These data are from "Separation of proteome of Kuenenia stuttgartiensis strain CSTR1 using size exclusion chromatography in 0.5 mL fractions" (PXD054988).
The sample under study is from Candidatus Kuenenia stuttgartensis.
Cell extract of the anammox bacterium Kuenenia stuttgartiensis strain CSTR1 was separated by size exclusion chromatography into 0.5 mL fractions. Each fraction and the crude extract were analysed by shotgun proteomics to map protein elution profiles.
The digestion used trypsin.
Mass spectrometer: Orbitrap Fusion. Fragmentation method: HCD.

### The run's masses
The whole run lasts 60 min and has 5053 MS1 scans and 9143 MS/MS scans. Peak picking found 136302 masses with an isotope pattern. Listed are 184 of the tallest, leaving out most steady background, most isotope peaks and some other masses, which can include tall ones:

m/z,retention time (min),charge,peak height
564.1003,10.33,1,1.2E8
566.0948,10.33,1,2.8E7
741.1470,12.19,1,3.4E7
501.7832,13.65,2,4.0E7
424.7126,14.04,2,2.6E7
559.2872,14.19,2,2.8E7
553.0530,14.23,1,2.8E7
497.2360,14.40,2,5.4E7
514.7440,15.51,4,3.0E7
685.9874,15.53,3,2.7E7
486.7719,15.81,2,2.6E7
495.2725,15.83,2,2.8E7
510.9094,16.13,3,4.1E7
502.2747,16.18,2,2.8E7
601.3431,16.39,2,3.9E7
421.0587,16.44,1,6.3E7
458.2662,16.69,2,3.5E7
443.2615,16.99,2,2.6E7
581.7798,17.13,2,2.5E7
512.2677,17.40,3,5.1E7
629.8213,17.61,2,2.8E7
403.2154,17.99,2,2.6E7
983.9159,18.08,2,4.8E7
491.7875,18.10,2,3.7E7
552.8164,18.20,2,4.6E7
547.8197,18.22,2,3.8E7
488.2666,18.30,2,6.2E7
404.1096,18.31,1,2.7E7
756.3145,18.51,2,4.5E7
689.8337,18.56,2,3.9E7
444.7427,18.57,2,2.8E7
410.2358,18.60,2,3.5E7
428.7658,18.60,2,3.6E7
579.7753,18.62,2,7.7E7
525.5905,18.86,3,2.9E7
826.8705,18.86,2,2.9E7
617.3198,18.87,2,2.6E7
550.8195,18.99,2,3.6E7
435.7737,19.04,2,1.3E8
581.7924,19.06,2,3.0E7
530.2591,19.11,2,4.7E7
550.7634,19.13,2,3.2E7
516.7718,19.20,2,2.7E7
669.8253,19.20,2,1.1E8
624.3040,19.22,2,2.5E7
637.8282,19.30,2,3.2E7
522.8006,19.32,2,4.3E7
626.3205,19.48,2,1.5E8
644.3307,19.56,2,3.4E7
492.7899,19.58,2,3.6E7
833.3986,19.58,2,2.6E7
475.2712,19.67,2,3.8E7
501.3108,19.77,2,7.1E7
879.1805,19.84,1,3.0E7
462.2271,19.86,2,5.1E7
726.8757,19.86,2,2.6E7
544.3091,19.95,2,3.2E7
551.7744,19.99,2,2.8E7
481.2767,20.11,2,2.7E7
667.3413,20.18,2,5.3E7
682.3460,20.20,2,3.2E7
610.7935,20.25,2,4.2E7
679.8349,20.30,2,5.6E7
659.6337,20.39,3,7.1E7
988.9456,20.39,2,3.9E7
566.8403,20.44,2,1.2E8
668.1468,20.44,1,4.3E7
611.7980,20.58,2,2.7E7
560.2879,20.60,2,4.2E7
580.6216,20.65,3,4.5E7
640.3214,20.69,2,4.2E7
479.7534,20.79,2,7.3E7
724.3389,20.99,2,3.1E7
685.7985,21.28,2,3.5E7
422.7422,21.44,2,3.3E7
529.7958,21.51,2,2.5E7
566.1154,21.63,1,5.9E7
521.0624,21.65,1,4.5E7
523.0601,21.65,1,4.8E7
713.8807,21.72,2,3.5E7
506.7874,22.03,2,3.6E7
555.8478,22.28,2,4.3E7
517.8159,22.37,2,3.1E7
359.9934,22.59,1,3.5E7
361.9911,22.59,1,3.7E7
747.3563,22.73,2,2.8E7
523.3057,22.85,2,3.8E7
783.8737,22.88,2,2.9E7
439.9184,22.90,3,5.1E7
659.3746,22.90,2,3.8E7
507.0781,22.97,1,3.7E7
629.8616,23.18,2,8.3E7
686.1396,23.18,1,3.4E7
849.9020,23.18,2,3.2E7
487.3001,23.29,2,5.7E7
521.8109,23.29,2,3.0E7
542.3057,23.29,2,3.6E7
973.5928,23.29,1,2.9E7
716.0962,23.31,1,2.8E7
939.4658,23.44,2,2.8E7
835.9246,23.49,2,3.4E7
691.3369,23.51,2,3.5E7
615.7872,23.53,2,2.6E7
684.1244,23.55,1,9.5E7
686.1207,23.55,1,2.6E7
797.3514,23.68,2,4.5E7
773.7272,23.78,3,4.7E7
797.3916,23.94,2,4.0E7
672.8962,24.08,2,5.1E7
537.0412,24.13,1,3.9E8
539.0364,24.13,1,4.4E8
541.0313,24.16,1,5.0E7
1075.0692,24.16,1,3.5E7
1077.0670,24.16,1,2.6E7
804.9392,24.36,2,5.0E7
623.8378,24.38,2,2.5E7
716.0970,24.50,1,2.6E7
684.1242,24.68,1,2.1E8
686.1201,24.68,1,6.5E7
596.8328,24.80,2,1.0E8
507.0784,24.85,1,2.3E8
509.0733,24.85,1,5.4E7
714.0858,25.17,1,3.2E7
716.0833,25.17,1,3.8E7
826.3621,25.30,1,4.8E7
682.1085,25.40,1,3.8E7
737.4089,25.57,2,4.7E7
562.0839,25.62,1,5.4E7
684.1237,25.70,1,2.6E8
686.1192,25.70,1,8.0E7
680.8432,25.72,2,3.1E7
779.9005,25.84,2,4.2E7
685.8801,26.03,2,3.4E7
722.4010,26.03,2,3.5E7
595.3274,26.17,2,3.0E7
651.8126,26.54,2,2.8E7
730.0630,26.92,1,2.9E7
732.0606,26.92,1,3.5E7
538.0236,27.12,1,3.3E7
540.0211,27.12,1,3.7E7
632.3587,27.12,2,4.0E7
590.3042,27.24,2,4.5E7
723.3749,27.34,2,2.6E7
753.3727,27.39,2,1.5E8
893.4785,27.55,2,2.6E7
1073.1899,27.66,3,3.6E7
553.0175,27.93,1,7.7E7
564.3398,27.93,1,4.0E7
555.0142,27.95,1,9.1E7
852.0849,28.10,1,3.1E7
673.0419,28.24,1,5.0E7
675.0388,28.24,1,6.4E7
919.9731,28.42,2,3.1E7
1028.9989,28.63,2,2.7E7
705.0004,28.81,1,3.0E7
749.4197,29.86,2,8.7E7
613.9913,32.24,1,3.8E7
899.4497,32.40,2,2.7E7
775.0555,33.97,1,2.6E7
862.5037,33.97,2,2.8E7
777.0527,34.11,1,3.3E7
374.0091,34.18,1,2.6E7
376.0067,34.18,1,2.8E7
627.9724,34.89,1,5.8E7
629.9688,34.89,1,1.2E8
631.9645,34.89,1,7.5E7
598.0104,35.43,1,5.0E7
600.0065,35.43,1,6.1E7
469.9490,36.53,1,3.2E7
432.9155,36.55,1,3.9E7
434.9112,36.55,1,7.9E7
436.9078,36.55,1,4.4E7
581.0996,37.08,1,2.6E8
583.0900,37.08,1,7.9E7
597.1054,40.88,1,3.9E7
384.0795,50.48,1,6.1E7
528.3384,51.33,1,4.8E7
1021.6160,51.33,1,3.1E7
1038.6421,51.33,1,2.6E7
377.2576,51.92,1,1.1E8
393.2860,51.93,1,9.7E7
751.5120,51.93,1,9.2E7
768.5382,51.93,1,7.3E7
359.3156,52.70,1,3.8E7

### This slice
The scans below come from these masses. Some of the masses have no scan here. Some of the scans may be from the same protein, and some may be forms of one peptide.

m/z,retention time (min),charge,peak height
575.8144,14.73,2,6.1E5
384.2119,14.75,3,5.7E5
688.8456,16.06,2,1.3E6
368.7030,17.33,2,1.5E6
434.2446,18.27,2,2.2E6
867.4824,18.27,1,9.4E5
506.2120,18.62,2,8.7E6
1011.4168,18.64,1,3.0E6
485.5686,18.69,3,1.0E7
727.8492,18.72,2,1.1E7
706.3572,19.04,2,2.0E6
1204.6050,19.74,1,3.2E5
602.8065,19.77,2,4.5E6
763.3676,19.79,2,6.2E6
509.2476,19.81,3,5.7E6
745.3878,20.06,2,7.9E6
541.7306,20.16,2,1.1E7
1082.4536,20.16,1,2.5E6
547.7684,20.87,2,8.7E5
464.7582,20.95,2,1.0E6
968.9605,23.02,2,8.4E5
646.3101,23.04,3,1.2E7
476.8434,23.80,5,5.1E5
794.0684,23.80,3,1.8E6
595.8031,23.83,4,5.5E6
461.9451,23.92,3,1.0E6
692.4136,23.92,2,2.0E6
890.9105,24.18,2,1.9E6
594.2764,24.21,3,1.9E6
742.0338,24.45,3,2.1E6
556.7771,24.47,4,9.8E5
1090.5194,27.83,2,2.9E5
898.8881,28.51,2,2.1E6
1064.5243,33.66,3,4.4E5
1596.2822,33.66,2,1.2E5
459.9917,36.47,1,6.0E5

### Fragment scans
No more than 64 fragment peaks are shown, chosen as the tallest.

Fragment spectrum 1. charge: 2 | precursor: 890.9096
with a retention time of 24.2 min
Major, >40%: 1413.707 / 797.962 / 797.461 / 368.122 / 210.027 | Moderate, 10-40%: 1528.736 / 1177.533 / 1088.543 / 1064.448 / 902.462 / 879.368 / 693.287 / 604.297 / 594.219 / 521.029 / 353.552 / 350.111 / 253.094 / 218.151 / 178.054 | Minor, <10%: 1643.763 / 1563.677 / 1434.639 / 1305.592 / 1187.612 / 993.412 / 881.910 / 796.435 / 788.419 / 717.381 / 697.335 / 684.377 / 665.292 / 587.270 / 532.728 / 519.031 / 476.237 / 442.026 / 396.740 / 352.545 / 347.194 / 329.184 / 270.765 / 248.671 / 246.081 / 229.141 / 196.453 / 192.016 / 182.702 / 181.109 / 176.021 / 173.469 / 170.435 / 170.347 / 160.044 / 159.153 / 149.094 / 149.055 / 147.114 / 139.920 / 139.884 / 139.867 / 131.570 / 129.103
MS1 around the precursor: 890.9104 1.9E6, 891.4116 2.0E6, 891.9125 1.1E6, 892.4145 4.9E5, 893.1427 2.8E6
Best hit: HDDPEVWNAIQEEAK (very strong)
From: Serine hydroxymethyltransferase (glyA, A0A2C9CE24, Kuenenia stuttgartiensis)
Interpreted peaks: 147.11 (y1); 218.15 (y2); 347.19 (y3); 476.24 (y4); 604.30 (y5); 717.38 (y6); 788.42 (y7); 902.46 (y8); 1088.54 (y9); 1187.61 (y10); 1413.71 (y12); 1528.74 (y13); 1643.76 (y14); 253.09 (b2); 368.12 (b3); 594.22 (b5); 693.29 (b6); 879.37 (b7); 993.41 (b8); 1064.45 (b9); 532.73 (b9^2); 1177.53 (b10); 1305.59 (b11); 1434.64 (b12); 1563.68 (b13); 129.10 (y1-H2O); 329.18 (y3-H2O); 587.27 (y5-NH3); 350.11 (b3-H2O); 665.29 (a6); 881.91 (precursor-H2O^2); 697.34 (internal PEVWNA)

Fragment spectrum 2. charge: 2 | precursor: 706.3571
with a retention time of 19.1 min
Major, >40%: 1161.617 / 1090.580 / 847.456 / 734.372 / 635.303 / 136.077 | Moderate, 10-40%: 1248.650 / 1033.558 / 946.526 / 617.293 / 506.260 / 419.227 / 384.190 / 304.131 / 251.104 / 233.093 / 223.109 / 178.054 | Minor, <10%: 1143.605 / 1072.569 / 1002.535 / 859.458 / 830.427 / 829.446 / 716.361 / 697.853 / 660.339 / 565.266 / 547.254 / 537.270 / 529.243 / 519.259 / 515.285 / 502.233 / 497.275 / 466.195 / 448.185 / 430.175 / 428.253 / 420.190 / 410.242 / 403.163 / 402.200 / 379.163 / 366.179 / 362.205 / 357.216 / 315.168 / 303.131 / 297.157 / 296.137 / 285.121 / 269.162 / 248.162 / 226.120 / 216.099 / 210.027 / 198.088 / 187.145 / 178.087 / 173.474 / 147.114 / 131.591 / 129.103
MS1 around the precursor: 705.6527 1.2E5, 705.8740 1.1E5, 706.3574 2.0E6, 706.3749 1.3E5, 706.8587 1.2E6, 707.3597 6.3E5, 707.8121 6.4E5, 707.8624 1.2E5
Best hit: YSAGSVLVESGNTK (very strong)
From: Ribonuclease PH (rph, A0A6G7GW30, Kuenenia stuttgartiensis)
Interpreted peaks: 147.11 (y1); 248.16 (y2); 362.21 (y3); 419.23 (y4); 506.26 (y5); 635.30 (y6); 734.37 (y7); 847.46 (y8); 946.53 (y9); 1033.56 (y10); 1090.58 (y11); 1161.62 (y12); 1248.65 (y13); 251.10 (b2); 379.16 (b4); 466.20 (b5); 565.27 (b6); 129.10 (y1-H2O); 402.20 (y4-NH3); 617.29 (y6-H2O); 716.36 (y7-H2O); 829.45 (y8-H2O); 830.43 (y8-NH3); 1072.57 (y11-H2O); 1143.61 (y12-H2O); 233.09 (b2-H2O); 304.13 (b3-H2O); 448.19 (b5-H2O); 547.25 (b6-H2O); 660.34 (b7-H2O); 223.11 (a2); 537.27 (a6); 697.85 (precursor-NH3^2); 198.09 (internal NT-H2O); 216.10 (internal NT); 303.13 (internal SAGS); 315.17 (internal AGSV); 357.22 (internal GSVL); 136.08 (imm. Y)

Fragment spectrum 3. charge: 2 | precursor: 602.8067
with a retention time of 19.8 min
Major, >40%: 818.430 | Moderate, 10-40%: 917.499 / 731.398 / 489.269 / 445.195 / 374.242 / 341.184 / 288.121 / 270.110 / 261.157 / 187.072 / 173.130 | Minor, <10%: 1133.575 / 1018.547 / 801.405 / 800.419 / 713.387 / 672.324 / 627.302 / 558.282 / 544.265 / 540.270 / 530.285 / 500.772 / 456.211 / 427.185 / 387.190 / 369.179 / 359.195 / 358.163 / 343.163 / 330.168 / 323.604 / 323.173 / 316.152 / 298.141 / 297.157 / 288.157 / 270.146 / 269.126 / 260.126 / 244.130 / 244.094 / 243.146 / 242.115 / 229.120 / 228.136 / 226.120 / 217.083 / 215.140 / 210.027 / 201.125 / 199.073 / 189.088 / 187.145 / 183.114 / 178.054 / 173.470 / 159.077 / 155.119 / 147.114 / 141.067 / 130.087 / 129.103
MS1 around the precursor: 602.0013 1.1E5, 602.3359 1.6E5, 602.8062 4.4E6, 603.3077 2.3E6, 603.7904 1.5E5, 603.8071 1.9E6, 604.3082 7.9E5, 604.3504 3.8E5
Best hit: ADTVSELDINK (very strong)
From: RNA polymerase alpha subunit C-terminal domain-containing protein (KsCSTR_05280, Q1Q053, Kuenenia stuttgartiensis)
Interpreted peaks: 147.11 (y1); 261.16 (y2); 374.24 (y3); 489.27 (y4); 731.40 (y6); 818.43 (y7); 917.50 (y8); 1018.55 (y9); 1133.58 (y10); 187.07 (b2); 288.12 (b3); 387.19 (b4); 129.10 (y1-H2O); 130.09 (y1-NH3); 243.15 (y2-H2O); 244.13 (y2-NH3); 713.39 (y6-H2O); 800.42 (y7-H2O); 801.41 (y7-NH3); 500.77 (y9-H2O^2); 558.28 (y10-H2O^2); 270.11 (b3-H2O); 369.18 (b4-H2O); 456.21 (b5-H2O); 159.08 (a2); 260.13 (a3); 359.20 (a4); 173.13 (internal TV-CO); 183.11 (internal TV-H2O); 189.09 (internal DT-CO); 199.07 (internal DT-H2O); 201.13 (internal TV); 217.08 (internal DT); 228.14 (internal IN); 229.12 (internal LD); 270.15 (internal TVS-H2O); 288.16 (internal TVS); 298.14 (internal DTV-H2O); 316.15 (internal DTV); 330.17 (internal SEL); 343.16 (internal DIN); 358.16 (internal ELD); 445.20 (internal SELD)

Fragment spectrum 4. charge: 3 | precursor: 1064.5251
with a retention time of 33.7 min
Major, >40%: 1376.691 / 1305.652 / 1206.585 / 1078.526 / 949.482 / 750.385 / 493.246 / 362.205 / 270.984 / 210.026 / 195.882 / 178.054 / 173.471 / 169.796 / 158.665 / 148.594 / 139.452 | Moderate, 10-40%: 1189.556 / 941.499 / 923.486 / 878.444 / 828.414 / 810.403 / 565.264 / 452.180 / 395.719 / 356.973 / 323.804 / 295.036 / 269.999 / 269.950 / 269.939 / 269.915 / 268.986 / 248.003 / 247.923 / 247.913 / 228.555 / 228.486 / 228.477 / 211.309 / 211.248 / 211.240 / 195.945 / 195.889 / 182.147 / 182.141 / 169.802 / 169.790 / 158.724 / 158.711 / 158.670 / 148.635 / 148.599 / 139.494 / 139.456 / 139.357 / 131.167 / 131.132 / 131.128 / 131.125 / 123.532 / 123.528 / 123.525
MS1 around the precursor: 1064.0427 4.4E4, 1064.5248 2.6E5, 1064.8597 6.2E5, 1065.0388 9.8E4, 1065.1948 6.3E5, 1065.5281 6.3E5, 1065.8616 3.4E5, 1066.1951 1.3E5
Best hit: QQETIDLIASENIC(cam)SLAVQEAQGSLMTNK (strong)
From: Serine hydroxymethyltransferase (glyA, A0A2C9CE24, Kuenenia stuttgartiensis)
Interpreted peaks: 362.21 (y3); 493.25 (y4); 750.39 (y7); 878.44 (y8); 949.48 (y9); 1078.53 (y10); 1206.59 (y11); 1305.65 (y12); 1376.69 (y13); 828.41 (b7); 941.50 (b8); 1189.56 (y11-NH3); 810.40 (b7-H2O); 923.49 (b8-H2O)

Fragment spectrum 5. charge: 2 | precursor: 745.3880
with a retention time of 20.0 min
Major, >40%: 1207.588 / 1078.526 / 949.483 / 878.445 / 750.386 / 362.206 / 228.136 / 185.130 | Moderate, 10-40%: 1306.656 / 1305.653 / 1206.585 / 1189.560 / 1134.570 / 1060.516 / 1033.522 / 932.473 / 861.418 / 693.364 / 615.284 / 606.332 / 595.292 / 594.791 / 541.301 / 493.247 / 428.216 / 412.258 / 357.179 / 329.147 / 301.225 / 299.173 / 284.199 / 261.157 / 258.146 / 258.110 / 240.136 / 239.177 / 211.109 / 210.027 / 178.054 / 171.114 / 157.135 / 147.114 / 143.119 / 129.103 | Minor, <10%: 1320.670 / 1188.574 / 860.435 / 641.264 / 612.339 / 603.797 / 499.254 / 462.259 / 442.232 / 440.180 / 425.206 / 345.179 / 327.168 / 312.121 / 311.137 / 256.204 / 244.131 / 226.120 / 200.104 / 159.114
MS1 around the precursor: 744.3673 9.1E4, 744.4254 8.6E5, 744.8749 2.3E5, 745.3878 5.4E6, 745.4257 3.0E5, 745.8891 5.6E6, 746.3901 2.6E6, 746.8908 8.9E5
Relative to scan 4, this peptide measures about 1701.79 Da lighter. The peaks in common include scan 4's y3, y4, y7, y8, y9, y10, y11 and y12.
Best hit: LAVQEAQGSLMTNK (very strong)
From: Serine hydroxymethyltransferase (glyA, A0A2C9CE24, Kuenenia stuttgartiensis)
Interpreted peaks: 147.11 (y1); 261.16 (y2); 362.21 (y3); 493.25 (y4); 606.33 (y5); 693.36 (y6); 750.39 (y7); 878.45 (y8); 949.48 (y9); 1078.53 (y10); 1206.59 (y11); 603.80 (y11^2); 1305.65 (y12); 185.13 (b2); 284.20 (b3); 412.26 (b4); 541.30 (b5); 612.34 (b6); 129.10 (y1-H2O); 244.13 (y2-NH3); 345.18 (y3-NH3); 860.44 (y8-H2O); 861.42 (y8-NH3); 1060.52 (y10-H2O); 1188.57 (y11-H2O); 1189.56 (y11-NH3); 594.79 (y11-H2O^2); 157.14 (a2); 256.20 (a3); 143.12 (internal AV-CO); 171.11 (internal AV); 200.10 (internal AQ); 228.14 (internal VQ); 240.14 (internal GSL-H2O); 258.11 (internal QE); 258.15 (internal GSL); 299.17 (internal AVQ); 311.14 (internal QEA-H2O); 329.15 (internal QEA); 357.18 (internal VQE); 428.22 (internal AVQE); 595.29 (y11-H2O^2 iso1); 1207.59 (y11 iso1); 1306.66 (y12 iso1)

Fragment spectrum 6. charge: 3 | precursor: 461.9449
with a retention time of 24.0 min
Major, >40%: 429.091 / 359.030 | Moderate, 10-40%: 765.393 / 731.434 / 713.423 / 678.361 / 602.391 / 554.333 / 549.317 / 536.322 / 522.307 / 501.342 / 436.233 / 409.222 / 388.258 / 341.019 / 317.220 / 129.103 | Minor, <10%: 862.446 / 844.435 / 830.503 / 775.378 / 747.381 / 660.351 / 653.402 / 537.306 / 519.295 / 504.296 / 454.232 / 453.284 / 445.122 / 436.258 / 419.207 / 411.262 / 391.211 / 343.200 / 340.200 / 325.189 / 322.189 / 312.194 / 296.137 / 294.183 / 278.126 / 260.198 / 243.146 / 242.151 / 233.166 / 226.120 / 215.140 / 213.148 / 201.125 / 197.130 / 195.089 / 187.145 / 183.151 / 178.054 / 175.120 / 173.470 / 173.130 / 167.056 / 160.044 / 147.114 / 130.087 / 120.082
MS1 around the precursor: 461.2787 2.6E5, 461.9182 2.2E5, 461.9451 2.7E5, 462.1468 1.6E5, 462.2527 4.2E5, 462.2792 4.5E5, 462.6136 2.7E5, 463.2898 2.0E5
Best hit: KNPLTVETLAGIK (very strong)
From: Diaminopimelate epimerase (DapF, Q1PZ14, Kuenenia stuttgartiensis)
Interpreted peaks: 147.11 (y1); 260.20 (y2); 317.22 (y3); 388.26 (y4); 501.34 (y5); 602.39 (y6); 731.43 (y7); 830.50 (y8); 243.15 (b2); 340.20 (b3); 453.28 (b4); 554.33 (b5); 653.40 (b6); 129.10 (y1-H2O); 130.09 (y1-NH3); 713.42 (y7-H2O); 226.12 (b2-NH3); 322.19 (b3-H2O); 436.26 (b4-NH3); 536.32 (b5-H2O); 537.31 (b5-NH3); 242.15 (internal LAG); 294.18 (internal PLT-H2O); 312.19 (internal PLT); 325.19 (internal NPL); 343.20 (internal TLAG); 411.26 (internal PLTV)

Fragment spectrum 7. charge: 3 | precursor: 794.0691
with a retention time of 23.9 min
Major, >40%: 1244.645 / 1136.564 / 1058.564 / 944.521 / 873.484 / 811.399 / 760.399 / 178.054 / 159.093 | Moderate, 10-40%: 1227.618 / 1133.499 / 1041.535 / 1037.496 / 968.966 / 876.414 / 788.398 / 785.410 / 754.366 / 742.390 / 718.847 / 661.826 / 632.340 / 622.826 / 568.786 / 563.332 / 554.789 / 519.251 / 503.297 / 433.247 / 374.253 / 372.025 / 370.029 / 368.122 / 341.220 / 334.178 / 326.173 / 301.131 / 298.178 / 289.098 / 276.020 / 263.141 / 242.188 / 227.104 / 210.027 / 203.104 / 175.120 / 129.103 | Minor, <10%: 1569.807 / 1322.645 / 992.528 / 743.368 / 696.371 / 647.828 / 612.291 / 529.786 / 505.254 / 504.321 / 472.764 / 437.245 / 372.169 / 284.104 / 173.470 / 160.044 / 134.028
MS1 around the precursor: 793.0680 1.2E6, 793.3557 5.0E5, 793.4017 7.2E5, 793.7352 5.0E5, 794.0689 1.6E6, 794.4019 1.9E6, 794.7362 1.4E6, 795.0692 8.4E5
Best hit: TTLKHDDPEVWNAIQEEAKR (very strong)
From: Serine hydroxymethyltransferase (glyA, A0A2C9CE24, Kuenenia stuttgartiensis)
Interpreted peaks: 175.12 (y1); 374.25 (y3); 503.30 (y4); 632.34 (y5); 760.40 (y6); 873.48 (y7); 437.25 (y7^2); 944.52 (y8); 472.76 (y8^2); 1058.56 (y9); 529.79 (y9^2); 1244.65 (y10); 622.83 (y10^2); 1569.81 (y13); 785.41 (y13^2); 968.97 (y16^2); 203.10 (b2); 696.37 (b6); 811.40 (b7); 1037.50 (b9); 519.25 (b9^2); 1136.56 (b10); 568.79 (b10^2); 1322.65 (b11); 661.83 (b11^2); 718.85 (b12^2); 754.37 (b13^2); 742.39 (y6-H2O); 743.37 (y6-NH3); 1041.54 (y9-NH3); 1227.62 (y10-NH3); 298.18 (b3-H2O); 563.33 (b5-H2O); 788.40 (precursor-NH3^3); 227.10 (internal PE); 242.19 (internal LK); 301.13 (internal WN); 326.17 (internal PEV); 368.12 (internal HDD); 372.17 (internal WNA); 159.09 (imm. W)

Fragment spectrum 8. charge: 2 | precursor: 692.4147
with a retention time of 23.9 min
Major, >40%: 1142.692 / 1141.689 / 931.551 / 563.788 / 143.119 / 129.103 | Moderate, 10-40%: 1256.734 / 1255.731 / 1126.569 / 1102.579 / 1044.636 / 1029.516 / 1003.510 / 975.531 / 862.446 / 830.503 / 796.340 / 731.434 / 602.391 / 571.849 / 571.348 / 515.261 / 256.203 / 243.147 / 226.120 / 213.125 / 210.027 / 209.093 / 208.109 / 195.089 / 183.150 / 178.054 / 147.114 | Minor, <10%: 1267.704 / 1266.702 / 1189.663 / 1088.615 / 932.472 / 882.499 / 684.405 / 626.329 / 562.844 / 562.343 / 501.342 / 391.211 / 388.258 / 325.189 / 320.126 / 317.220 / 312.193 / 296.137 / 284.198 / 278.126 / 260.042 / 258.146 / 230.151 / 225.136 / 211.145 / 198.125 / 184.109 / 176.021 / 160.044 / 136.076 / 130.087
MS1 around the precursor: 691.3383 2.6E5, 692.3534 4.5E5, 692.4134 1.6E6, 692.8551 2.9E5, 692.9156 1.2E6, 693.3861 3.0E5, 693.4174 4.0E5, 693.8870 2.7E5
Same neutral mass as scan 6, in a different charge state and at about the same time. Recurring here: scan 6's b2, y1, y3, y4, y5, y6, y7 and y8.
Best hit: KNPLTVETLAGIK (very strong)
From: Diaminopimelate epimerase (DapF, Q1PZ14, Kuenenia stuttgartiensis)
Interpreted peaks: 147.11 (y1); 317.22 (y3); 388.26 (y4); 501.34 (y5); 602.39 (y6); 731.43 (y7); 830.50 (y8); 931.55 (y9); 1044.64 (y10); 1141.69 (y11); 571.35 (y11^2); 1255.73 (y12); 243.15 (b2); 129.10 (y1-H2O); 130.09 (y1-NH3); 562.34 (y11-H2O^2); 225.14 (b2-H2O); 226.12 (b2-NH3); 312.19 (internal PLT); 325.19 (internal NPL); 562.84 (y11-H2O^2 iso1); 571.85 (y11^2 iso1); 1142.69 (y11 iso1); 1256.73 (y12 iso1)

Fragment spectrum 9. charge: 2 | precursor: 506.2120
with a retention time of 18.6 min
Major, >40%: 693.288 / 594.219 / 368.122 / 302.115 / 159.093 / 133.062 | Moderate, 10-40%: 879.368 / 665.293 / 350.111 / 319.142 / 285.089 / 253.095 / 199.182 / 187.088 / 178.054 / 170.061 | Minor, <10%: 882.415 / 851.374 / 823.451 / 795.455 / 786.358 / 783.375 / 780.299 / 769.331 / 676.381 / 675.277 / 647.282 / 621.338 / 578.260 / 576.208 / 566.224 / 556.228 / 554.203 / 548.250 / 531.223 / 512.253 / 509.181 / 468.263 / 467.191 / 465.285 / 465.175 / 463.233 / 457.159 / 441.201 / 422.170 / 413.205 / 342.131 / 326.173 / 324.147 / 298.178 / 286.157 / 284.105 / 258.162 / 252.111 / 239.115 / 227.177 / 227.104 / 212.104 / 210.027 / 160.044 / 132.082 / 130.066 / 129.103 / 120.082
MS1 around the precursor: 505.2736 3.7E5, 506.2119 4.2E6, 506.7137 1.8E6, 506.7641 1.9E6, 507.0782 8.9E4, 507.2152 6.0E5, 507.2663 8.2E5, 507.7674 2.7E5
Relative to scan 1, the neutral mass is about 769.40 Da lighter. The peaks in common include scan 1's b2, b3, b5, b6 and b7. Shifted by that mass: scan 1's y8 to 133.06 (y1 here), y9 to 319.14 (y2 here).
Best hit: HDDPEVWN (very strong)
From: Serine hydroxymethyltransferase (glyA, A0A2C9CE24, Kuenenia stuttgartiensis)
Interpreted peaks: 133.06 (y1); 319.14 (y2); 253.10 (b2); 368.12 (b3); 465.18 (b4); 594.22 (b5); 693.29 (b6); 879.37 (b7); 302.12 (y2-NH3); 350.11 (b3-H2O); 576.21 (b5-H2O); 675.28 (b6-H2O); 566.22 (a5); 665.29 (a6); 851.37 (a7); 227.10 (internal PE); 258.16 (internal VW-CO); 286.16 (internal VW); 326.17 (internal PEV); 342.13 (internal DPE); 441.20 (internal DPEV); 457.16 (internal DDPE); 512.25 (internal PEVW); 159.09 (imm. W)

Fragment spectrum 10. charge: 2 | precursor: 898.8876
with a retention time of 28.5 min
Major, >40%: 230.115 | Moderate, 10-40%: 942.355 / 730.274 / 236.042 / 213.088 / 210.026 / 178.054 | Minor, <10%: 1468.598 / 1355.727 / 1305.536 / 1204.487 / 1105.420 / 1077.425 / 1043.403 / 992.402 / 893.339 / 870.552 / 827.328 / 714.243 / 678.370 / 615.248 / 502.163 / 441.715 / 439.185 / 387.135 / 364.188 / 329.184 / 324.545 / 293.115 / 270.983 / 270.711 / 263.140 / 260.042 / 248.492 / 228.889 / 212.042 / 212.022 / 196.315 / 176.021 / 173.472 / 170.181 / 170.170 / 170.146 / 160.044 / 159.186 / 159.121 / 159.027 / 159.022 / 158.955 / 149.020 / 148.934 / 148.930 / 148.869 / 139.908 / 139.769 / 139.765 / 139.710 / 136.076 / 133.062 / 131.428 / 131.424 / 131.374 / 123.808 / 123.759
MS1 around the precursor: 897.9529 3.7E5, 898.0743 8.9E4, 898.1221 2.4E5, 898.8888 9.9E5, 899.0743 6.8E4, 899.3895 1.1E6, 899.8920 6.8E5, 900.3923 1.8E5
Best hit: unknown

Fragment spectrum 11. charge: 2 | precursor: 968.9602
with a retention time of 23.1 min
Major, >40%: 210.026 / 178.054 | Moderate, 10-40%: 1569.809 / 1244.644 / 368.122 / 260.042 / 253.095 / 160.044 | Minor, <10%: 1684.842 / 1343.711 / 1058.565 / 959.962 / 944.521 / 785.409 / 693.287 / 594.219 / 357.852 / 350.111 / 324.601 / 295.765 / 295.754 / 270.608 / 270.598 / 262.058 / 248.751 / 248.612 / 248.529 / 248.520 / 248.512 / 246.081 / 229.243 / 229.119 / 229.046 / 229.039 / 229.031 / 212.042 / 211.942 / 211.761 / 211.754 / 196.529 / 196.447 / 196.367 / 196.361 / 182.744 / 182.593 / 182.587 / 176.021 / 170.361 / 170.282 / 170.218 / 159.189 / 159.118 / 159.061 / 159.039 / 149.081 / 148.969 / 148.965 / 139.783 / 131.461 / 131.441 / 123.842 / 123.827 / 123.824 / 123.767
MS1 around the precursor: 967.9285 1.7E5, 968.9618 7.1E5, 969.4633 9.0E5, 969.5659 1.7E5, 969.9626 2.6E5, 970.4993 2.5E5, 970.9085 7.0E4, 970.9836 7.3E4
Relative to scan 1, the neutral mass is about 156.10 Da heavier. Recurring here: scan 1's b2, b3, b5 and b6. Moved by the same mass: that scan's y7 to 944.52 (y8 here), y8 to 1058.57 (y9 here), y9 to 1244.64 (y10 here), y10 to 1343.71 (y11 here), y12 to 1569.81 (y13 here).
Best hit: HDDPEVWNAIQEEAKR (strong)
From: Serine hydroxymethyltransferase (glyA, A0A2C9CE24, Kuenenia stuttgartiensis)
Interpreted peaks: 944.52 (y8); 1058.57 (y9); 1244.64 (y10); 1343.71 (y11); 1569.81 (y13); 785.41 (y13^2); 1684.84 (y14); 253.10 (b2); 368.12 (b3); 594.22 (b5); 693.29 (b6); 350.11 (b3-H2O); 959.96 (precursor-H2O^2)

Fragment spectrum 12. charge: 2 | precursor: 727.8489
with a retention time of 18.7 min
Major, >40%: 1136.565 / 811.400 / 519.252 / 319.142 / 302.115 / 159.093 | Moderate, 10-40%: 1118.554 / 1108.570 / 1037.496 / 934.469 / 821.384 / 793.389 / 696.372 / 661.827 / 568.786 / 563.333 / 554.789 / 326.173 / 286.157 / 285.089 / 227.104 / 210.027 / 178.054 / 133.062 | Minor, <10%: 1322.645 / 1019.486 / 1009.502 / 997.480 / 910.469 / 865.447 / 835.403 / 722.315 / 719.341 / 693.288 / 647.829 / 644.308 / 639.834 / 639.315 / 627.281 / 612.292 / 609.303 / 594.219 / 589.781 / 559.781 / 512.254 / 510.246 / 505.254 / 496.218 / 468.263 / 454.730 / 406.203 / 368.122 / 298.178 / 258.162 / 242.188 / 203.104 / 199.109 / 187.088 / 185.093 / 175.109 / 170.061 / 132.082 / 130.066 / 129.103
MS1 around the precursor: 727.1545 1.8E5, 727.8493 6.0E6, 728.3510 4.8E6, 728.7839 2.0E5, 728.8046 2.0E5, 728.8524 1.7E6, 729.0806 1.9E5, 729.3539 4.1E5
Relative to scan 9, this peptide measures about 443.27 Da heavier. The peaks in common include scan 9's y1 and y2. Moved by the same mass: that scan's b2 to 696.37 (b6 here), b3 to 811.40 (b7 here), b5 to 1037.50 (b9 here), b6 to 1136.57 (b10 here), b7 to 1322.65 (b11 here).
Best hit: TTLKHDDPEVWN (very strong)
From: Serine hydroxymethyltransferase (glyA, A0A2C9CE24, Kuenenia stuttgartiensis)
Interpreted peaks: 133.06 (y1); 319.14 (y2); 644.31 (y5); 203.10 (b2); 696.37 (b6); 811.40 (b7); 406.20 (b7^2); 454.73 (b8^2); 1037.50 (b9); 519.25 (b9^2); 1136.57 (b10); 568.79 (b10^2); 1322.65 (b11); 661.83 (b11^2); 302.12 (y2-NH3); 627.28 (y5-NH3); 185.09 (b2-H2O); 298.18 (b3-H2O); 563.33 (b5-H2O); 793.39 (b7-H2O); 1019.49 (b9-H2O); 510.25 (b9-H2O^2); 1118.55 (b10-H2O); 559.78 (b10-H2O^2); 175.11 (a2); 1009.50 (a9); 1108.57 (a10); 719.34 (precursor-NH3^2); 199.11 (internal PE-CO); 227.10 (internal PE); 242.19 (internal LK); 258.16 (internal VW-CO); 286.16 (internal VW); 326.17 (internal PEV); 368.12 (internal HDD); 496.22 (internal KHDD); 512.25 (internal PEVW); 159.09 (imm. W)

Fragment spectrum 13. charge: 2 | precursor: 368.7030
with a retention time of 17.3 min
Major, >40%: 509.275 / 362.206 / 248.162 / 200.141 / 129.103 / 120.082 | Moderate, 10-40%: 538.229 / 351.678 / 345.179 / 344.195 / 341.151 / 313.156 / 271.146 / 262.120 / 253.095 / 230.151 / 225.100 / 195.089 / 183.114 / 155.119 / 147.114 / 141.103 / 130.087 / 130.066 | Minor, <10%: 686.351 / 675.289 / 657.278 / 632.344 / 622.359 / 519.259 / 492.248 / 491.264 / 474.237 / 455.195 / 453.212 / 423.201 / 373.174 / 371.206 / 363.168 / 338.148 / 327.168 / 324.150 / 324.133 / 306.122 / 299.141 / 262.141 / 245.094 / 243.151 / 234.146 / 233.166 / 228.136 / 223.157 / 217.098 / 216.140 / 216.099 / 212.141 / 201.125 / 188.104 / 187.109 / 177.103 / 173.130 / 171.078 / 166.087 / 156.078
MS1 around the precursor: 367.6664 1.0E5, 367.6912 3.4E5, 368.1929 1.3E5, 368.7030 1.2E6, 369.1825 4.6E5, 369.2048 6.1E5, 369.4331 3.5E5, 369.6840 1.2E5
Best hit: unknown
Part of the spectrum fits: HGEVDHISLDHSK [z=4] - 147.11 (y1); 195.09 (b2); 234.15 (y2); 324.13 (b3); 371.21 (y3); 423.20 (b4); 538.23 (b5); 675.29 (b6); 686.35 (y6)

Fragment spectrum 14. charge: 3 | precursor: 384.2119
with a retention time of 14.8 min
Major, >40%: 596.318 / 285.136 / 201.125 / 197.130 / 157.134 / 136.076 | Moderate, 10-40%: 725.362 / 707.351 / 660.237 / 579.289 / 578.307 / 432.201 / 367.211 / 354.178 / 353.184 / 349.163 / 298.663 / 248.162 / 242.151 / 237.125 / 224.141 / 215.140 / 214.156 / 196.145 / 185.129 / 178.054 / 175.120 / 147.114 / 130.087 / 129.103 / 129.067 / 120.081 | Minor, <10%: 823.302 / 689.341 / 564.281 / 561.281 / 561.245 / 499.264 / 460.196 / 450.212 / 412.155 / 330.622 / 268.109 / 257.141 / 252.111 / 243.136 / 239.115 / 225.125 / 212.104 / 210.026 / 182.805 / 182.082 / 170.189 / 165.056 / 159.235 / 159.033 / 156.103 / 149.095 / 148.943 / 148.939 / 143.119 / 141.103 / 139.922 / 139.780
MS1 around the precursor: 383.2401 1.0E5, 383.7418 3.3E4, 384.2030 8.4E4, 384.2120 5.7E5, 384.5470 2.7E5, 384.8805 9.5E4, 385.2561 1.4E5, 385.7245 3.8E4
Best hit: ALQIEPNHTK (very strong)
From: RNA polymerase alpha subunit C-terminal domain-containing protein (KsCSTR_05280, Q1Q053, Kuenenia stuttgartiensis)
Interpreted peaks: 147.11 (y1); 248.16 (y2); 499.26 (y4); 596.32 (y5); 298.66 (y5^2); 725.36 (y6); 185.13 (b2); 129.10 (y1-H2O); 130.09 (y1-NH3); 367.21 (y3-H2O); 578.31 (y5-H2O); 579.29 (y5-NH3); 707.35 (y6-H2O); 354.18 (y6-H2O^2); 157.13 (a2); 349.16 (internal PNH); 450.21 (internal PNHT)

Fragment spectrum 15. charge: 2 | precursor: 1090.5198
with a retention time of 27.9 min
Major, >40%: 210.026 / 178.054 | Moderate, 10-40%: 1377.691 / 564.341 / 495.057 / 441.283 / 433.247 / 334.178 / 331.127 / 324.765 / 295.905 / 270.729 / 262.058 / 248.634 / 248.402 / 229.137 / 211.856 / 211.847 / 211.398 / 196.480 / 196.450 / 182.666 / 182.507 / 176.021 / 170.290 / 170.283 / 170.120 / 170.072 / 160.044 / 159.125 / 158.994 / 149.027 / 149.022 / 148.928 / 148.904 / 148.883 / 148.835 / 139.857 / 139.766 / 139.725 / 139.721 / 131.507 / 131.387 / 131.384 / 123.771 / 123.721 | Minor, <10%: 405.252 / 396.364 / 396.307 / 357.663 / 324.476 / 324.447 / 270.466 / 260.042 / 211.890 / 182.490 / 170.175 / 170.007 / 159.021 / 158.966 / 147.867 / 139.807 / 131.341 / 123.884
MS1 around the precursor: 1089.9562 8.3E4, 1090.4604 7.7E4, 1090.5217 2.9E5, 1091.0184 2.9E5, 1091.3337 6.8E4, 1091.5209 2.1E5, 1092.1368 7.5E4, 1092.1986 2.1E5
Best hit: not identified

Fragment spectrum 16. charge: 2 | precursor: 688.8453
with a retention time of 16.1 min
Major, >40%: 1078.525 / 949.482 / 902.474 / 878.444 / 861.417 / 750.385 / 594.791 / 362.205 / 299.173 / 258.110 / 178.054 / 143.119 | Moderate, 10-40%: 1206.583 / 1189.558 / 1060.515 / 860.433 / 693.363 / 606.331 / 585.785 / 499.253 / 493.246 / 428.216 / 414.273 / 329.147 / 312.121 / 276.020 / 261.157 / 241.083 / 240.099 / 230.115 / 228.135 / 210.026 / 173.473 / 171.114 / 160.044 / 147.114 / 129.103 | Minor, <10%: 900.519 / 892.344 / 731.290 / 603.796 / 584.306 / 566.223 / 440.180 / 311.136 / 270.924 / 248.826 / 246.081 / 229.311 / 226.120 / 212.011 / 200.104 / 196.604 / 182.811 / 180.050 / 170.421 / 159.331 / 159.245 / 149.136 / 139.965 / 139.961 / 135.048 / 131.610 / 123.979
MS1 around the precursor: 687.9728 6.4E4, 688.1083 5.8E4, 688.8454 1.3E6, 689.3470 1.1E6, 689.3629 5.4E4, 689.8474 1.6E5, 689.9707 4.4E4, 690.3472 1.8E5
Against scan 5, the neutral mass is about 113.09 Da lighter. The peaks in common include that scan's y5, y6, y7, y8, y9, y10, y11 and y11^2. Shifted by that mass: scan 5's b3 to 171.11 (b2 here), b4 to 299.17 (b3 here), b5 to 428.22 (b4 here), b6 to 499.25 (b5 here).
Best hit: AVQEAQGSLMTNK (very strong)
From: Serine hydroxymethyltransferase (glyA, A0A2C9CE24, Kuenenia stuttgartiensis)
Interpreted peaks: 147.11 (y1); 261.16 (y2); 362.21 (y3); 493.25 (y4); 606.33 (y5); 693.36 (y6); 750.39 (y7); 878.44 (y8); 949.48 (y9); 1078.53 (y10); 1206.58 (y11); 603.80 (y11^2); 171.11 (b2); 299.17 (b3); 428.22 (b4); 499.25 (b5); 129.10 (y1-H2O); 860.43 (y8-H2O); 861.42 (y8-NH3); 1060.52 (y10-H2O); 1189.56 (y11-NH3); 594.79 (y11-H2O^2); 143.12 (a2); 200.10 (internal AQ); 228.14 (internal VQ); 230.12 (internal QE-CO); 240.10 (internal QE-H2O); 258.11 (internal QE); 311.14 (internal QEA-H2O); 329.15 (internal QEA)

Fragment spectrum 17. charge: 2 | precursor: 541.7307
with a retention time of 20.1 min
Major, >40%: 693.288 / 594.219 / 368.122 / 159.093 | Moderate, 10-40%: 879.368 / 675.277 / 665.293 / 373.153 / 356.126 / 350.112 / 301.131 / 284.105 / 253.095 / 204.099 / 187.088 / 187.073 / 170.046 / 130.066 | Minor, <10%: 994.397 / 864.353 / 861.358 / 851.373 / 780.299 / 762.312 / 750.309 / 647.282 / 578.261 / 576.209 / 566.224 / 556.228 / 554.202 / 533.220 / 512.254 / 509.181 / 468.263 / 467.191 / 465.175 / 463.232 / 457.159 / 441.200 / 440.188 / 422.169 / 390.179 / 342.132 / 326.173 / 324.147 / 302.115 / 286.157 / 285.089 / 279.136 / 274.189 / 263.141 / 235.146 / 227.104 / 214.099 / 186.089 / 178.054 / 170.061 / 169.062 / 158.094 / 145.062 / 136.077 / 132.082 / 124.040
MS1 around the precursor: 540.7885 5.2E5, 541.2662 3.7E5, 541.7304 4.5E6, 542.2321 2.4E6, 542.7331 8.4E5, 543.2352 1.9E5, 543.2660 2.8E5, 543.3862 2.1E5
Relative to scan 9, this peptide measures about 71.04 Da heavier. Recurring here: that scan's b2, b3, b4, b5, b6 and b7. Moved by the same mass: that scan's y1 to 204.10 (y2 here), y2 to 390.18 (y3 here).
Best hit: HDDPEVWNA (very strong)
From: Serine hydroxymethyltransferase (glyA, A0A2C9CE24, Kuenenia stuttgartiensis)
Interpreted peaks: 204.10 (y2); 390.18 (y3); 253.10 (b2); 368.12 (b3); 465.18 (b4); 594.22 (b5); 693.29 (b6); 879.37 (b7); 440.19 (b7^2); 186.09 (y2-H2O); 187.07 (y2-NH3); 373.15 (y3-NH3); 350.11 (b3-H2O); 576.21 (b5-H2O); 675.28 (b6-H2O); 861.36 (b7-H2O); 566.22 (a5); 665.29 (a6); 851.37 (a7); 533.22 (precursor-NH3^2); 227.10 (internal PE); 286.16 (internal VW); 301.13 (internal WN); 326.17 (internal PEV); 342.13 (internal DPE); 441.20 (internal DPEV); 457.16 (internal DDPE); 512.25 (internal PEVW); 159.09 (imm. W)

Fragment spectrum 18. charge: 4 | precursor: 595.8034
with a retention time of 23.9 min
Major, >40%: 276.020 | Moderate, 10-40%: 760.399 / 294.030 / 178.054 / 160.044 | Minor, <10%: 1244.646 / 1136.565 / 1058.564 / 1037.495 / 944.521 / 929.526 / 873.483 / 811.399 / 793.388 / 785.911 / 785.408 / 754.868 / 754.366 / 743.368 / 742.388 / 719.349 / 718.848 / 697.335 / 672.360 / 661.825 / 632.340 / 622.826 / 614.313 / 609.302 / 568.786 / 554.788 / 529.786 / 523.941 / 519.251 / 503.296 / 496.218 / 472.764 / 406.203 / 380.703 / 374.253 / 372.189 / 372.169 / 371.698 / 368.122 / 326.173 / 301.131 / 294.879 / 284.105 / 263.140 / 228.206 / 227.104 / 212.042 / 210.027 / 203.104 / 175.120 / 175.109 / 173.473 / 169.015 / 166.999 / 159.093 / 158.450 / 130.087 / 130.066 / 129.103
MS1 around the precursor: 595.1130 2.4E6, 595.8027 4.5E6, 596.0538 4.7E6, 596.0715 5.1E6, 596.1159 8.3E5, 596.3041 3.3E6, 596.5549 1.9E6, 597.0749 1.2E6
The same neutral mass as scan 7, at another charge and at about the same time. Shared peaks include that scan's y7, y8, y8^2, y9, y9^2, y10, y10^2 and y13^2.
Best hit: TTLKHDDPEVWNAIQEEAKR (very strong)
From: Serine hydroxymethyltransferase (glyA, A0A2C9CE24, Kuenenia stuttgartiensis)
Interpreted peaks: 175.12 (y1); 374.25 (y3); 503.30 (y4); 632.34 (y5); 760.40 (y6); 380.70 (y6^2); 873.48 (y7); 944.52 (y8); 472.76 (y8^2); 1058.56 (y9); 529.79 (y9^2); 1244.65 (y10); 622.83 (y10^2); 672.36 (y11^2); 785.41 (y13^2); 523.94 (y13^3); 203.10 (b2); 811.40 (b7); 406.20 (b7^2); 1037.50 (b9); 519.25 (b9^2); 1136.57 (b10); 568.79 (b10^2); 661.83 (b11^2); 718.85 (b12^2); 754.37 (b13^2); 742.39 (y6-H2O); 743.37 (y6-NH3); 371.70 (y6-H2O^2); 372.19 (y6-NH3^2); 614.31 (y10-NH3^2); 793.39 (b7-H2O); 175.11 (a2); 326.17 (internal PEV); 368.12 (internal HDD); 372.17 (internal WNA); 496.22 (internal KHDD); 697.34 (internal PEVWNA); 159.09 (imm. W); 719.35 (b12^2 iso1); 754.87 (b13^2 iso1); 785.91 (y13^2 iso1)

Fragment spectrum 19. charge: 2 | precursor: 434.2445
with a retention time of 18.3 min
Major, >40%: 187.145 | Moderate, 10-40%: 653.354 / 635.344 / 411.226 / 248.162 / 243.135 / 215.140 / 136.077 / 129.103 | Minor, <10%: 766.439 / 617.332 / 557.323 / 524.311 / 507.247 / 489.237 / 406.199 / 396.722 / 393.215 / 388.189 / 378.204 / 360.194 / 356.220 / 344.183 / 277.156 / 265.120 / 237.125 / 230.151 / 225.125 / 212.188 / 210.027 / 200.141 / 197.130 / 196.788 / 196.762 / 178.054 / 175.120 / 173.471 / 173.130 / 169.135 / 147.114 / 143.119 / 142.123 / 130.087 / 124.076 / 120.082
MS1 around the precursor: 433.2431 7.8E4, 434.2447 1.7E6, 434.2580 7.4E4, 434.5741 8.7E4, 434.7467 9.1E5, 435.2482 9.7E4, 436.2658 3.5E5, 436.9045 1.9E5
Best hit: TIELYTK (very strong)
From: Diaminopimelate epimerase (DapF, Q1PZ14, Kuenenia stuttgartiensis)
Interpreted peaks: 147.11 (y1); 248.16 (y2); 411.23 (y3); 524.31 (y4); 653.35 (y5); 766.44 (y6); 215.14 (b2); 344.18 (b3); 129.10 (y1-H2O); 130.09 (y1-NH3); 230.15 (y2-H2O); 393.22 (y3-H2O); 635.34 (y5-H2O); 197.13 (b2-H2O); 187.15 (a2); 225.13 (internal IE-H2O); 237.13 (internal YT-CO); 243.14 (internal IE); 265.12 (internal YT); 277.16 (internal LY); 356.22 (internal IEL); 360.19 (internal LYT-H2O); 378.20 (internal LYT); 388.19 (internal ELY-H2O); 406.20 (internal ELY); 507.25 (internal ELYT); 136.08 (imm. Y)

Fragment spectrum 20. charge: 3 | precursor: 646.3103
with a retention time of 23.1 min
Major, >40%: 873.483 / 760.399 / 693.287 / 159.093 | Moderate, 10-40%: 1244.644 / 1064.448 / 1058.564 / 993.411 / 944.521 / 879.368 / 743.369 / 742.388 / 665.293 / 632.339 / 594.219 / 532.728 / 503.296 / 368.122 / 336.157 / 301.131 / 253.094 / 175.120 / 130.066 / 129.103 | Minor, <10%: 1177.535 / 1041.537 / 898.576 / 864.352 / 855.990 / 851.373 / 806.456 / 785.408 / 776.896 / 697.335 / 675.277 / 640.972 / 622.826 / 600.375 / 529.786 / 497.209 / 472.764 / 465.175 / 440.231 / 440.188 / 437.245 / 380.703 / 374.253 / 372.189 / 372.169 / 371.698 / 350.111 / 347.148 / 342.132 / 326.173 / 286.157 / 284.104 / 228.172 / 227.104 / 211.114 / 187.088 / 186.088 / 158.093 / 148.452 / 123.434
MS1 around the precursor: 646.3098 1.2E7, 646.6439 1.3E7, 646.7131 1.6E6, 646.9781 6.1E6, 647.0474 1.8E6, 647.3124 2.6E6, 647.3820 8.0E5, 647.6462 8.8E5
The same neutral mass as scan 11, in a different charge state and at about the same time. Shared peaks include scan 11's b2, b3, b5, b6, y8, y9, y10 and y13^2.
Best hit: HDDPEVWNAIQEEAKR (very strong)
From: Serine hydroxymethyltransferase (glyA, A0A2C9CE24, Kuenenia stuttgartiensis)
Interpreted peaks: 175.12 (y1); 374.25 (y3); 503.30 (y4); 632.34 (y5); 760.40 (y6); 380.70 (y6^2); 873.48 (y7); 437.25 (y7^2); 944.52 (y8); 472.76 (y8^2); 1058.56 (y9); 529.79 (y9^2); 1244.64 (y10); 622.83 (y10^2); 785.41 (y13^2); 253.09 (b2); 368.12 (b3); 465.18 (b4); 594.22 (b5); 693.29 (b6); 347.15 (b6^2); 879.37 (b7); 440.19 (b7^2); 993.41 (b8); 497.21 (b8^2); 1064.45 (b9); 532.73 (b9^2); 1177.54 (b10); 158.09 (y1-NH3); 742.39 (y6-H2O); 743.37 (y6-NH3); 371.70 (y6-H2O^2); 372.19 (y6-NH3^2); 1041.54 (y9-NH3); 776.90 (y13-NH3^2); 350.11 (b3-H2O); 675.28 (b6-H2O); 665.29 (a6); 851.37 (a7); 186.09 (internal NA); 227.10 (internal PE); 286.16 (internal VW); 301.13 (internal WN); 326.17 (internal PEV); 342.13 (internal DPE); 372.17 (internal WNA); 697.34 (internal PEVWNA); 159.09 (imm. W)

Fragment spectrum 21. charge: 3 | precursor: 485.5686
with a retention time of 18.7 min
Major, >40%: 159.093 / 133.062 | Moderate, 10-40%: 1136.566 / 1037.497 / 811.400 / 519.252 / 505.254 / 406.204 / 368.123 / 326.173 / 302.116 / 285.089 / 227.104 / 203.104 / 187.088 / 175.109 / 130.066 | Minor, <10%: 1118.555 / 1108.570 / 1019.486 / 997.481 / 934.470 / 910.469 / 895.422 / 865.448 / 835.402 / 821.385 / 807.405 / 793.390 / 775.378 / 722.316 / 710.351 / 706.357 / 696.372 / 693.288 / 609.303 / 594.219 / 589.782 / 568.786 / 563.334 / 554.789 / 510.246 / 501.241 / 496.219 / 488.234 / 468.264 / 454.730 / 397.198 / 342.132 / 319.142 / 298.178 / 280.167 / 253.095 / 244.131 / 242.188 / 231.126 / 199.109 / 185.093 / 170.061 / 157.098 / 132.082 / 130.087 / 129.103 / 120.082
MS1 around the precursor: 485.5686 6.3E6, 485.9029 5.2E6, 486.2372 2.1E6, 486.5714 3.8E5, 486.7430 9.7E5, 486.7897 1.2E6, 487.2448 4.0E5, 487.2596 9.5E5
The same neutral mass as scan 12, in a different charge state and at about the same time. The peaks in common include scan 12's b7^2, b8^2, b9, b9^2, b10, b10^2, y1 and y2.
Best hit: TTLKHDDPEVWN (very strong)
From: Serine hydroxymethyltransferase (glyA, A0A2C9CE24, Kuenenia stuttgartiensis)
Interpreted peaks: 133.06 (y1); 319.14 (y2); 203.10 (b2); 696.37 (b6); 811.40 (b7); 406.20 (b7^2); 454.73 (b8^2); 1037.50 (b9); 519.25 (b9^2); 1136.57 (b10); 568.79 (b10^2); 302.12 (y2-NH3); 185.09 (b2-H2O); 298.18 (b3-H2O); 563.33 (b5-H2O); 793.39 (b7-H2O); 397.20 (b7-H2O^2); 1019.49 (b9-H2O); 510.25 (b9-H2O^2); 1118.56 (b10-H2O); 175.11 (a2); 1108.57 (a10); 199.11 (internal PE-CO); 227.10 (internal PE); 242.19 (internal LK); 253.10 (internal HD); 326.17 (internal PEV); 342.13 (internal DPE); 368.12 (internal HDD); 496.22 (internal KHDD); 159.09 (imm. W)

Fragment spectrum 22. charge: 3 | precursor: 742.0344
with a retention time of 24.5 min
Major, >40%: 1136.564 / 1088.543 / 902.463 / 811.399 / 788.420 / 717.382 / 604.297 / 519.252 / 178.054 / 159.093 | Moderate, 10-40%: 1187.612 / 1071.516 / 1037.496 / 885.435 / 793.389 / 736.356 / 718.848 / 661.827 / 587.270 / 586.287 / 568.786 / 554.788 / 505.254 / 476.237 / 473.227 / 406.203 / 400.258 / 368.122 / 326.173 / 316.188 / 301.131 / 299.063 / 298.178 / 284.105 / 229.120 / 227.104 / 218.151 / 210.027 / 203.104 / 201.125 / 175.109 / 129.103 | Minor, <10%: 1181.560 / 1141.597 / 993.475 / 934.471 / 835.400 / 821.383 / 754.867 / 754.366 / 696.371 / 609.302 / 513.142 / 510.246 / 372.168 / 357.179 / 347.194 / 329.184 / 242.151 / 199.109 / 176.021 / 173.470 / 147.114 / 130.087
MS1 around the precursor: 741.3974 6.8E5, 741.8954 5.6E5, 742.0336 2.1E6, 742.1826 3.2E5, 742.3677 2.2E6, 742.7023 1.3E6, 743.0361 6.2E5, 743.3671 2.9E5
Relative to scan 18, this peptide measures about 156.10 Da lighter. Recurring here: scan 18's b7^2, b9, b9^2, b10, b10^2, b11^2, b12^2 and b13^2. Moved by the same mass: that scan's y3 to 218.15 (y2 here), y4 to 347.19 (y3 here), y5 to 476.24 (y4 here), y6 to 604.30 (y5 here), y7 to 717.38 (y6 here).
Best hit: TTLKHDDPEVWNAIQEEAK (very strong)
From: Serine hydroxymethyltransferase (glyA, A0A2C9CE24, Kuenenia stuttgartiensis)
Interpreted peaks: 147.11 (y1); 218.15 (y2); 347.19 (y3); 476.24 (y4); 604.30 (y5); 717.38 (y6); 788.42 (y7); 902.46 (y8); 1088.54 (y9); 1187.61 (y10); 203.10 (b2); 316.19 (b3); 696.37 (b6); 811.40 (b7); 406.20 (b7^2); 1037.50 (b9); 519.25 (b9^2); 1136.56 (b10); 568.79 (b10^2); 661.83 (b11^2); 718.85 (b12^2); 754.37 (b13^2); 129.10 (y1-H2O); 130.09 (y1-NH3); 201.13 (y2-NH3); 329.18 (y3-H2O); 586.29 (y5-H2O); 587.27 (y5-NH3); 885.44 (y8-NH3); 1071.52 (y9-NH3); 298.18 (b3-H2O); 793.39 (b7-H2O); 510.25 (b9-H2O^2); 175.11 (a2); 736.36 (precursor-NH3^3); 199.11 (internal PE-CO); 227.10 (internal PE); 229.12 (internal EV); 242.15 (internal IQ); 301.13 (internal WN); 326.17 (internal PEV); 368.12 (internal HDD); 372.17 (internal WNA); 159.09 (imm. W); 754.87 (b13^2 iso1)

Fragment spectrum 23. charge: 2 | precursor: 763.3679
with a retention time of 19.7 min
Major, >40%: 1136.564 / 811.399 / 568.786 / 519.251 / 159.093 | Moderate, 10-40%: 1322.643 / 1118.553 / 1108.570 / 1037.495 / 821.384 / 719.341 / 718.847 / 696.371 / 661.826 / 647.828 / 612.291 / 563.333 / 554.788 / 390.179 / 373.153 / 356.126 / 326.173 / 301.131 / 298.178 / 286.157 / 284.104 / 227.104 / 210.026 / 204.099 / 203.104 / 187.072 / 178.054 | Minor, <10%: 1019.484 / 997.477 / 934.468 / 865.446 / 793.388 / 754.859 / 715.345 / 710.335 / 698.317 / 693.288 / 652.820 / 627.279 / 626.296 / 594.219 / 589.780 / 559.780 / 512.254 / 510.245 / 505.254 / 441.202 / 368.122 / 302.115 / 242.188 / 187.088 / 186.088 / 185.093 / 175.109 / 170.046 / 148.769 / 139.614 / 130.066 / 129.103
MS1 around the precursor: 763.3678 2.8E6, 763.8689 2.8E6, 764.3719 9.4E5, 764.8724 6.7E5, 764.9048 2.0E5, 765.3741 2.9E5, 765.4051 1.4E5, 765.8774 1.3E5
Against scan 21, the neutral mass is about 71.04 Da heavier. The peaks in common include scan 21's b2, b6, b7, b9, b9^2, b10 and b10^2. Shifted by that mass: that scan's y1 to 204.10 (y2 here), y2 to 390.18 (y3 here).
Best hit: TTLKHDDPEVWNA (very strong)
From: Serine hydroxymethyltransferase (glyA, A0A2C9CE24, Kuenenia stuttgartiensis)
Interpreted peaks: 204.10 (y2); 390.18 (y3); 715.35 (y6); 203.10 (b2); 696.37 (b6); 811.40 (b7); 1037.50 (b9); 519.25 (b9^2); 1136.56 (b10); 568.79 (b10^2); 1322.64 (b11); 661.83 (b11^2); 718.85 (b12^2); 186.09 (y2-H2O); 187.07 (y2-NH3); 373.15 (y3-NH3); 698.32 (y6-NH3); 185.09 (b2-H2O); 298.18 (b3-H2O); 563.33 (b5-H2O); 793.39 (b7-H2O); 1019.48 (b9-H2O); 510.25 (b9-H2O^2); 1118.55 (b10-H2O); 559.78 (b10-H2O^2); 652.82 (b11-H2O^2); 710.34 (b12-NH3^2); 175.11 (a2); 1108.57 (a10); 754.86 (precursor-NH3^2); 227.10 (internal PE); 242.19 (internal LK); 286.16 (internal VW); 301.13 (internal WN); 326.17 (internal PEV); 368.12 (internal HDD); 441.20 (internal DPEV); 512.25 (internal PEVW); 626.30 (internal PEVWN); 159.09 (imm. W)

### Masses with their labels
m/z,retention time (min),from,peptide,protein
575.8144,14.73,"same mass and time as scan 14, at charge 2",ALQIEPNHTK,RNA polymerase alpha subunit C-terminal domain-containing protein (Q1Q053)
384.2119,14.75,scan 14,ALQIEPNHTK,RNA polymerase alpha subunit C-terminal domain-containing protein (Q1Q053)
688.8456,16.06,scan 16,AVQEAQGSLMTNK,glyA
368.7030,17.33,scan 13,unassigned,-
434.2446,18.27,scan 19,TIELYTK,DapF
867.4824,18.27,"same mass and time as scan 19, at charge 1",TIELYTK,DapF
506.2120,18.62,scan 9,HDDPEVWN,glyA
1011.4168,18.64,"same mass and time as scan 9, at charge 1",HDDPEVWN,glyA
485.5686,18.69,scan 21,TTLKHDDPEVWN,glyA
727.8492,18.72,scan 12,TTLKHDDPEVWN,glyA
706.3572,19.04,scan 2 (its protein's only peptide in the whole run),YSAGSVLVESGNTK,rph (rests on one peptide)
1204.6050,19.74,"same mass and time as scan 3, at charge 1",ADTVSELDINK,RNA polymerase alpha subunit C-terminal domain-containing protein (Q1Q053)
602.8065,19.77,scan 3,ADTVSELDINK,RNA polymerase alpha subunit C-terminal domain-containing protein (Q1Q053)
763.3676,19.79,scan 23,TTLKHDDPEVWNA,glyA
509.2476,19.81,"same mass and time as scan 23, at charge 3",TTLKHDDPEVWNA,glyA
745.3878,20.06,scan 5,LAVQEAQGSLMTNK,glyA
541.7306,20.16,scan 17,HDDPEVWNA,glyA
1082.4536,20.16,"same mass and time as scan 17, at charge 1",HDDPEVWNA,glyA
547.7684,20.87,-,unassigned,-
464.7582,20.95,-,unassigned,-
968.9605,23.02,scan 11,HDDPEVWNAIQEEAKR,glyA
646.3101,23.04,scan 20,HDDPEVWNAIQEEAKR,glyA
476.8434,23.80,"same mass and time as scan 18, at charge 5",TTLKHDDPEVWNAIQEEAKR,glyA
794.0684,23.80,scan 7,TTLKHDDPEVWNAIQEEAKR,glyA
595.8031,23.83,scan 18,TTLKHDDPEVWNAIQEEAKR,glyA
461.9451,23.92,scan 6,KNPLTVETLAGIK,DapF
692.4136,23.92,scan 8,KNPLTVETLAGIK,DapF
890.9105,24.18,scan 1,HDDPEVWNAIQEEAK,glyA
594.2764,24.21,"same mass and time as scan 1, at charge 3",HDDPEVWNAIQEEAK,glyA
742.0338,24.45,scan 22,TTLKHDDPEVWNAIQEEAK,glyA
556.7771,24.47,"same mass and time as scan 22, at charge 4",TTLKHDDPEVWNAIQEEAK,glyA
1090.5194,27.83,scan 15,unassigned,-
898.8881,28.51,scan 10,unassigned,-
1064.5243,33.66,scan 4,QQETIDLIASENIC(cam)SLAVQEAQGSLMTNK,glyA
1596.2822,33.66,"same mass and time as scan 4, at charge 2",QQETIDLIASENIC(cam)SLAVQEAQGSLMTNK,glyA
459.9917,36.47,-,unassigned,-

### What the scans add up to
- Scans 1, 4, 5, 7, 9, 11, 12, 16, 17, 18, 20, 21, 22 and 23: 11 peptides of Serine hydroxymethyltransferase (glyA, A0A2C9CE24, Kuenenia stuttgartiensis). These scans cover residues 2-50 of its 419 residues.
- Scans 3 and 14: 2 peptides of RNA polymerase alpha subunit C-terminal domain-containing protein (KsCSTR_05280, Q1Q053, Kuenenia stuttgartiensis). These scans cover residues 2-12 and 186-195 of its 380 residues.
- Scans 6, 8 and 19: 2 peptides of Diaminopimelate epimerase (DapF, Q1PZ14, Kuenenia stuttgartiensis). These scans cover residues 90-109 of its 277 residues.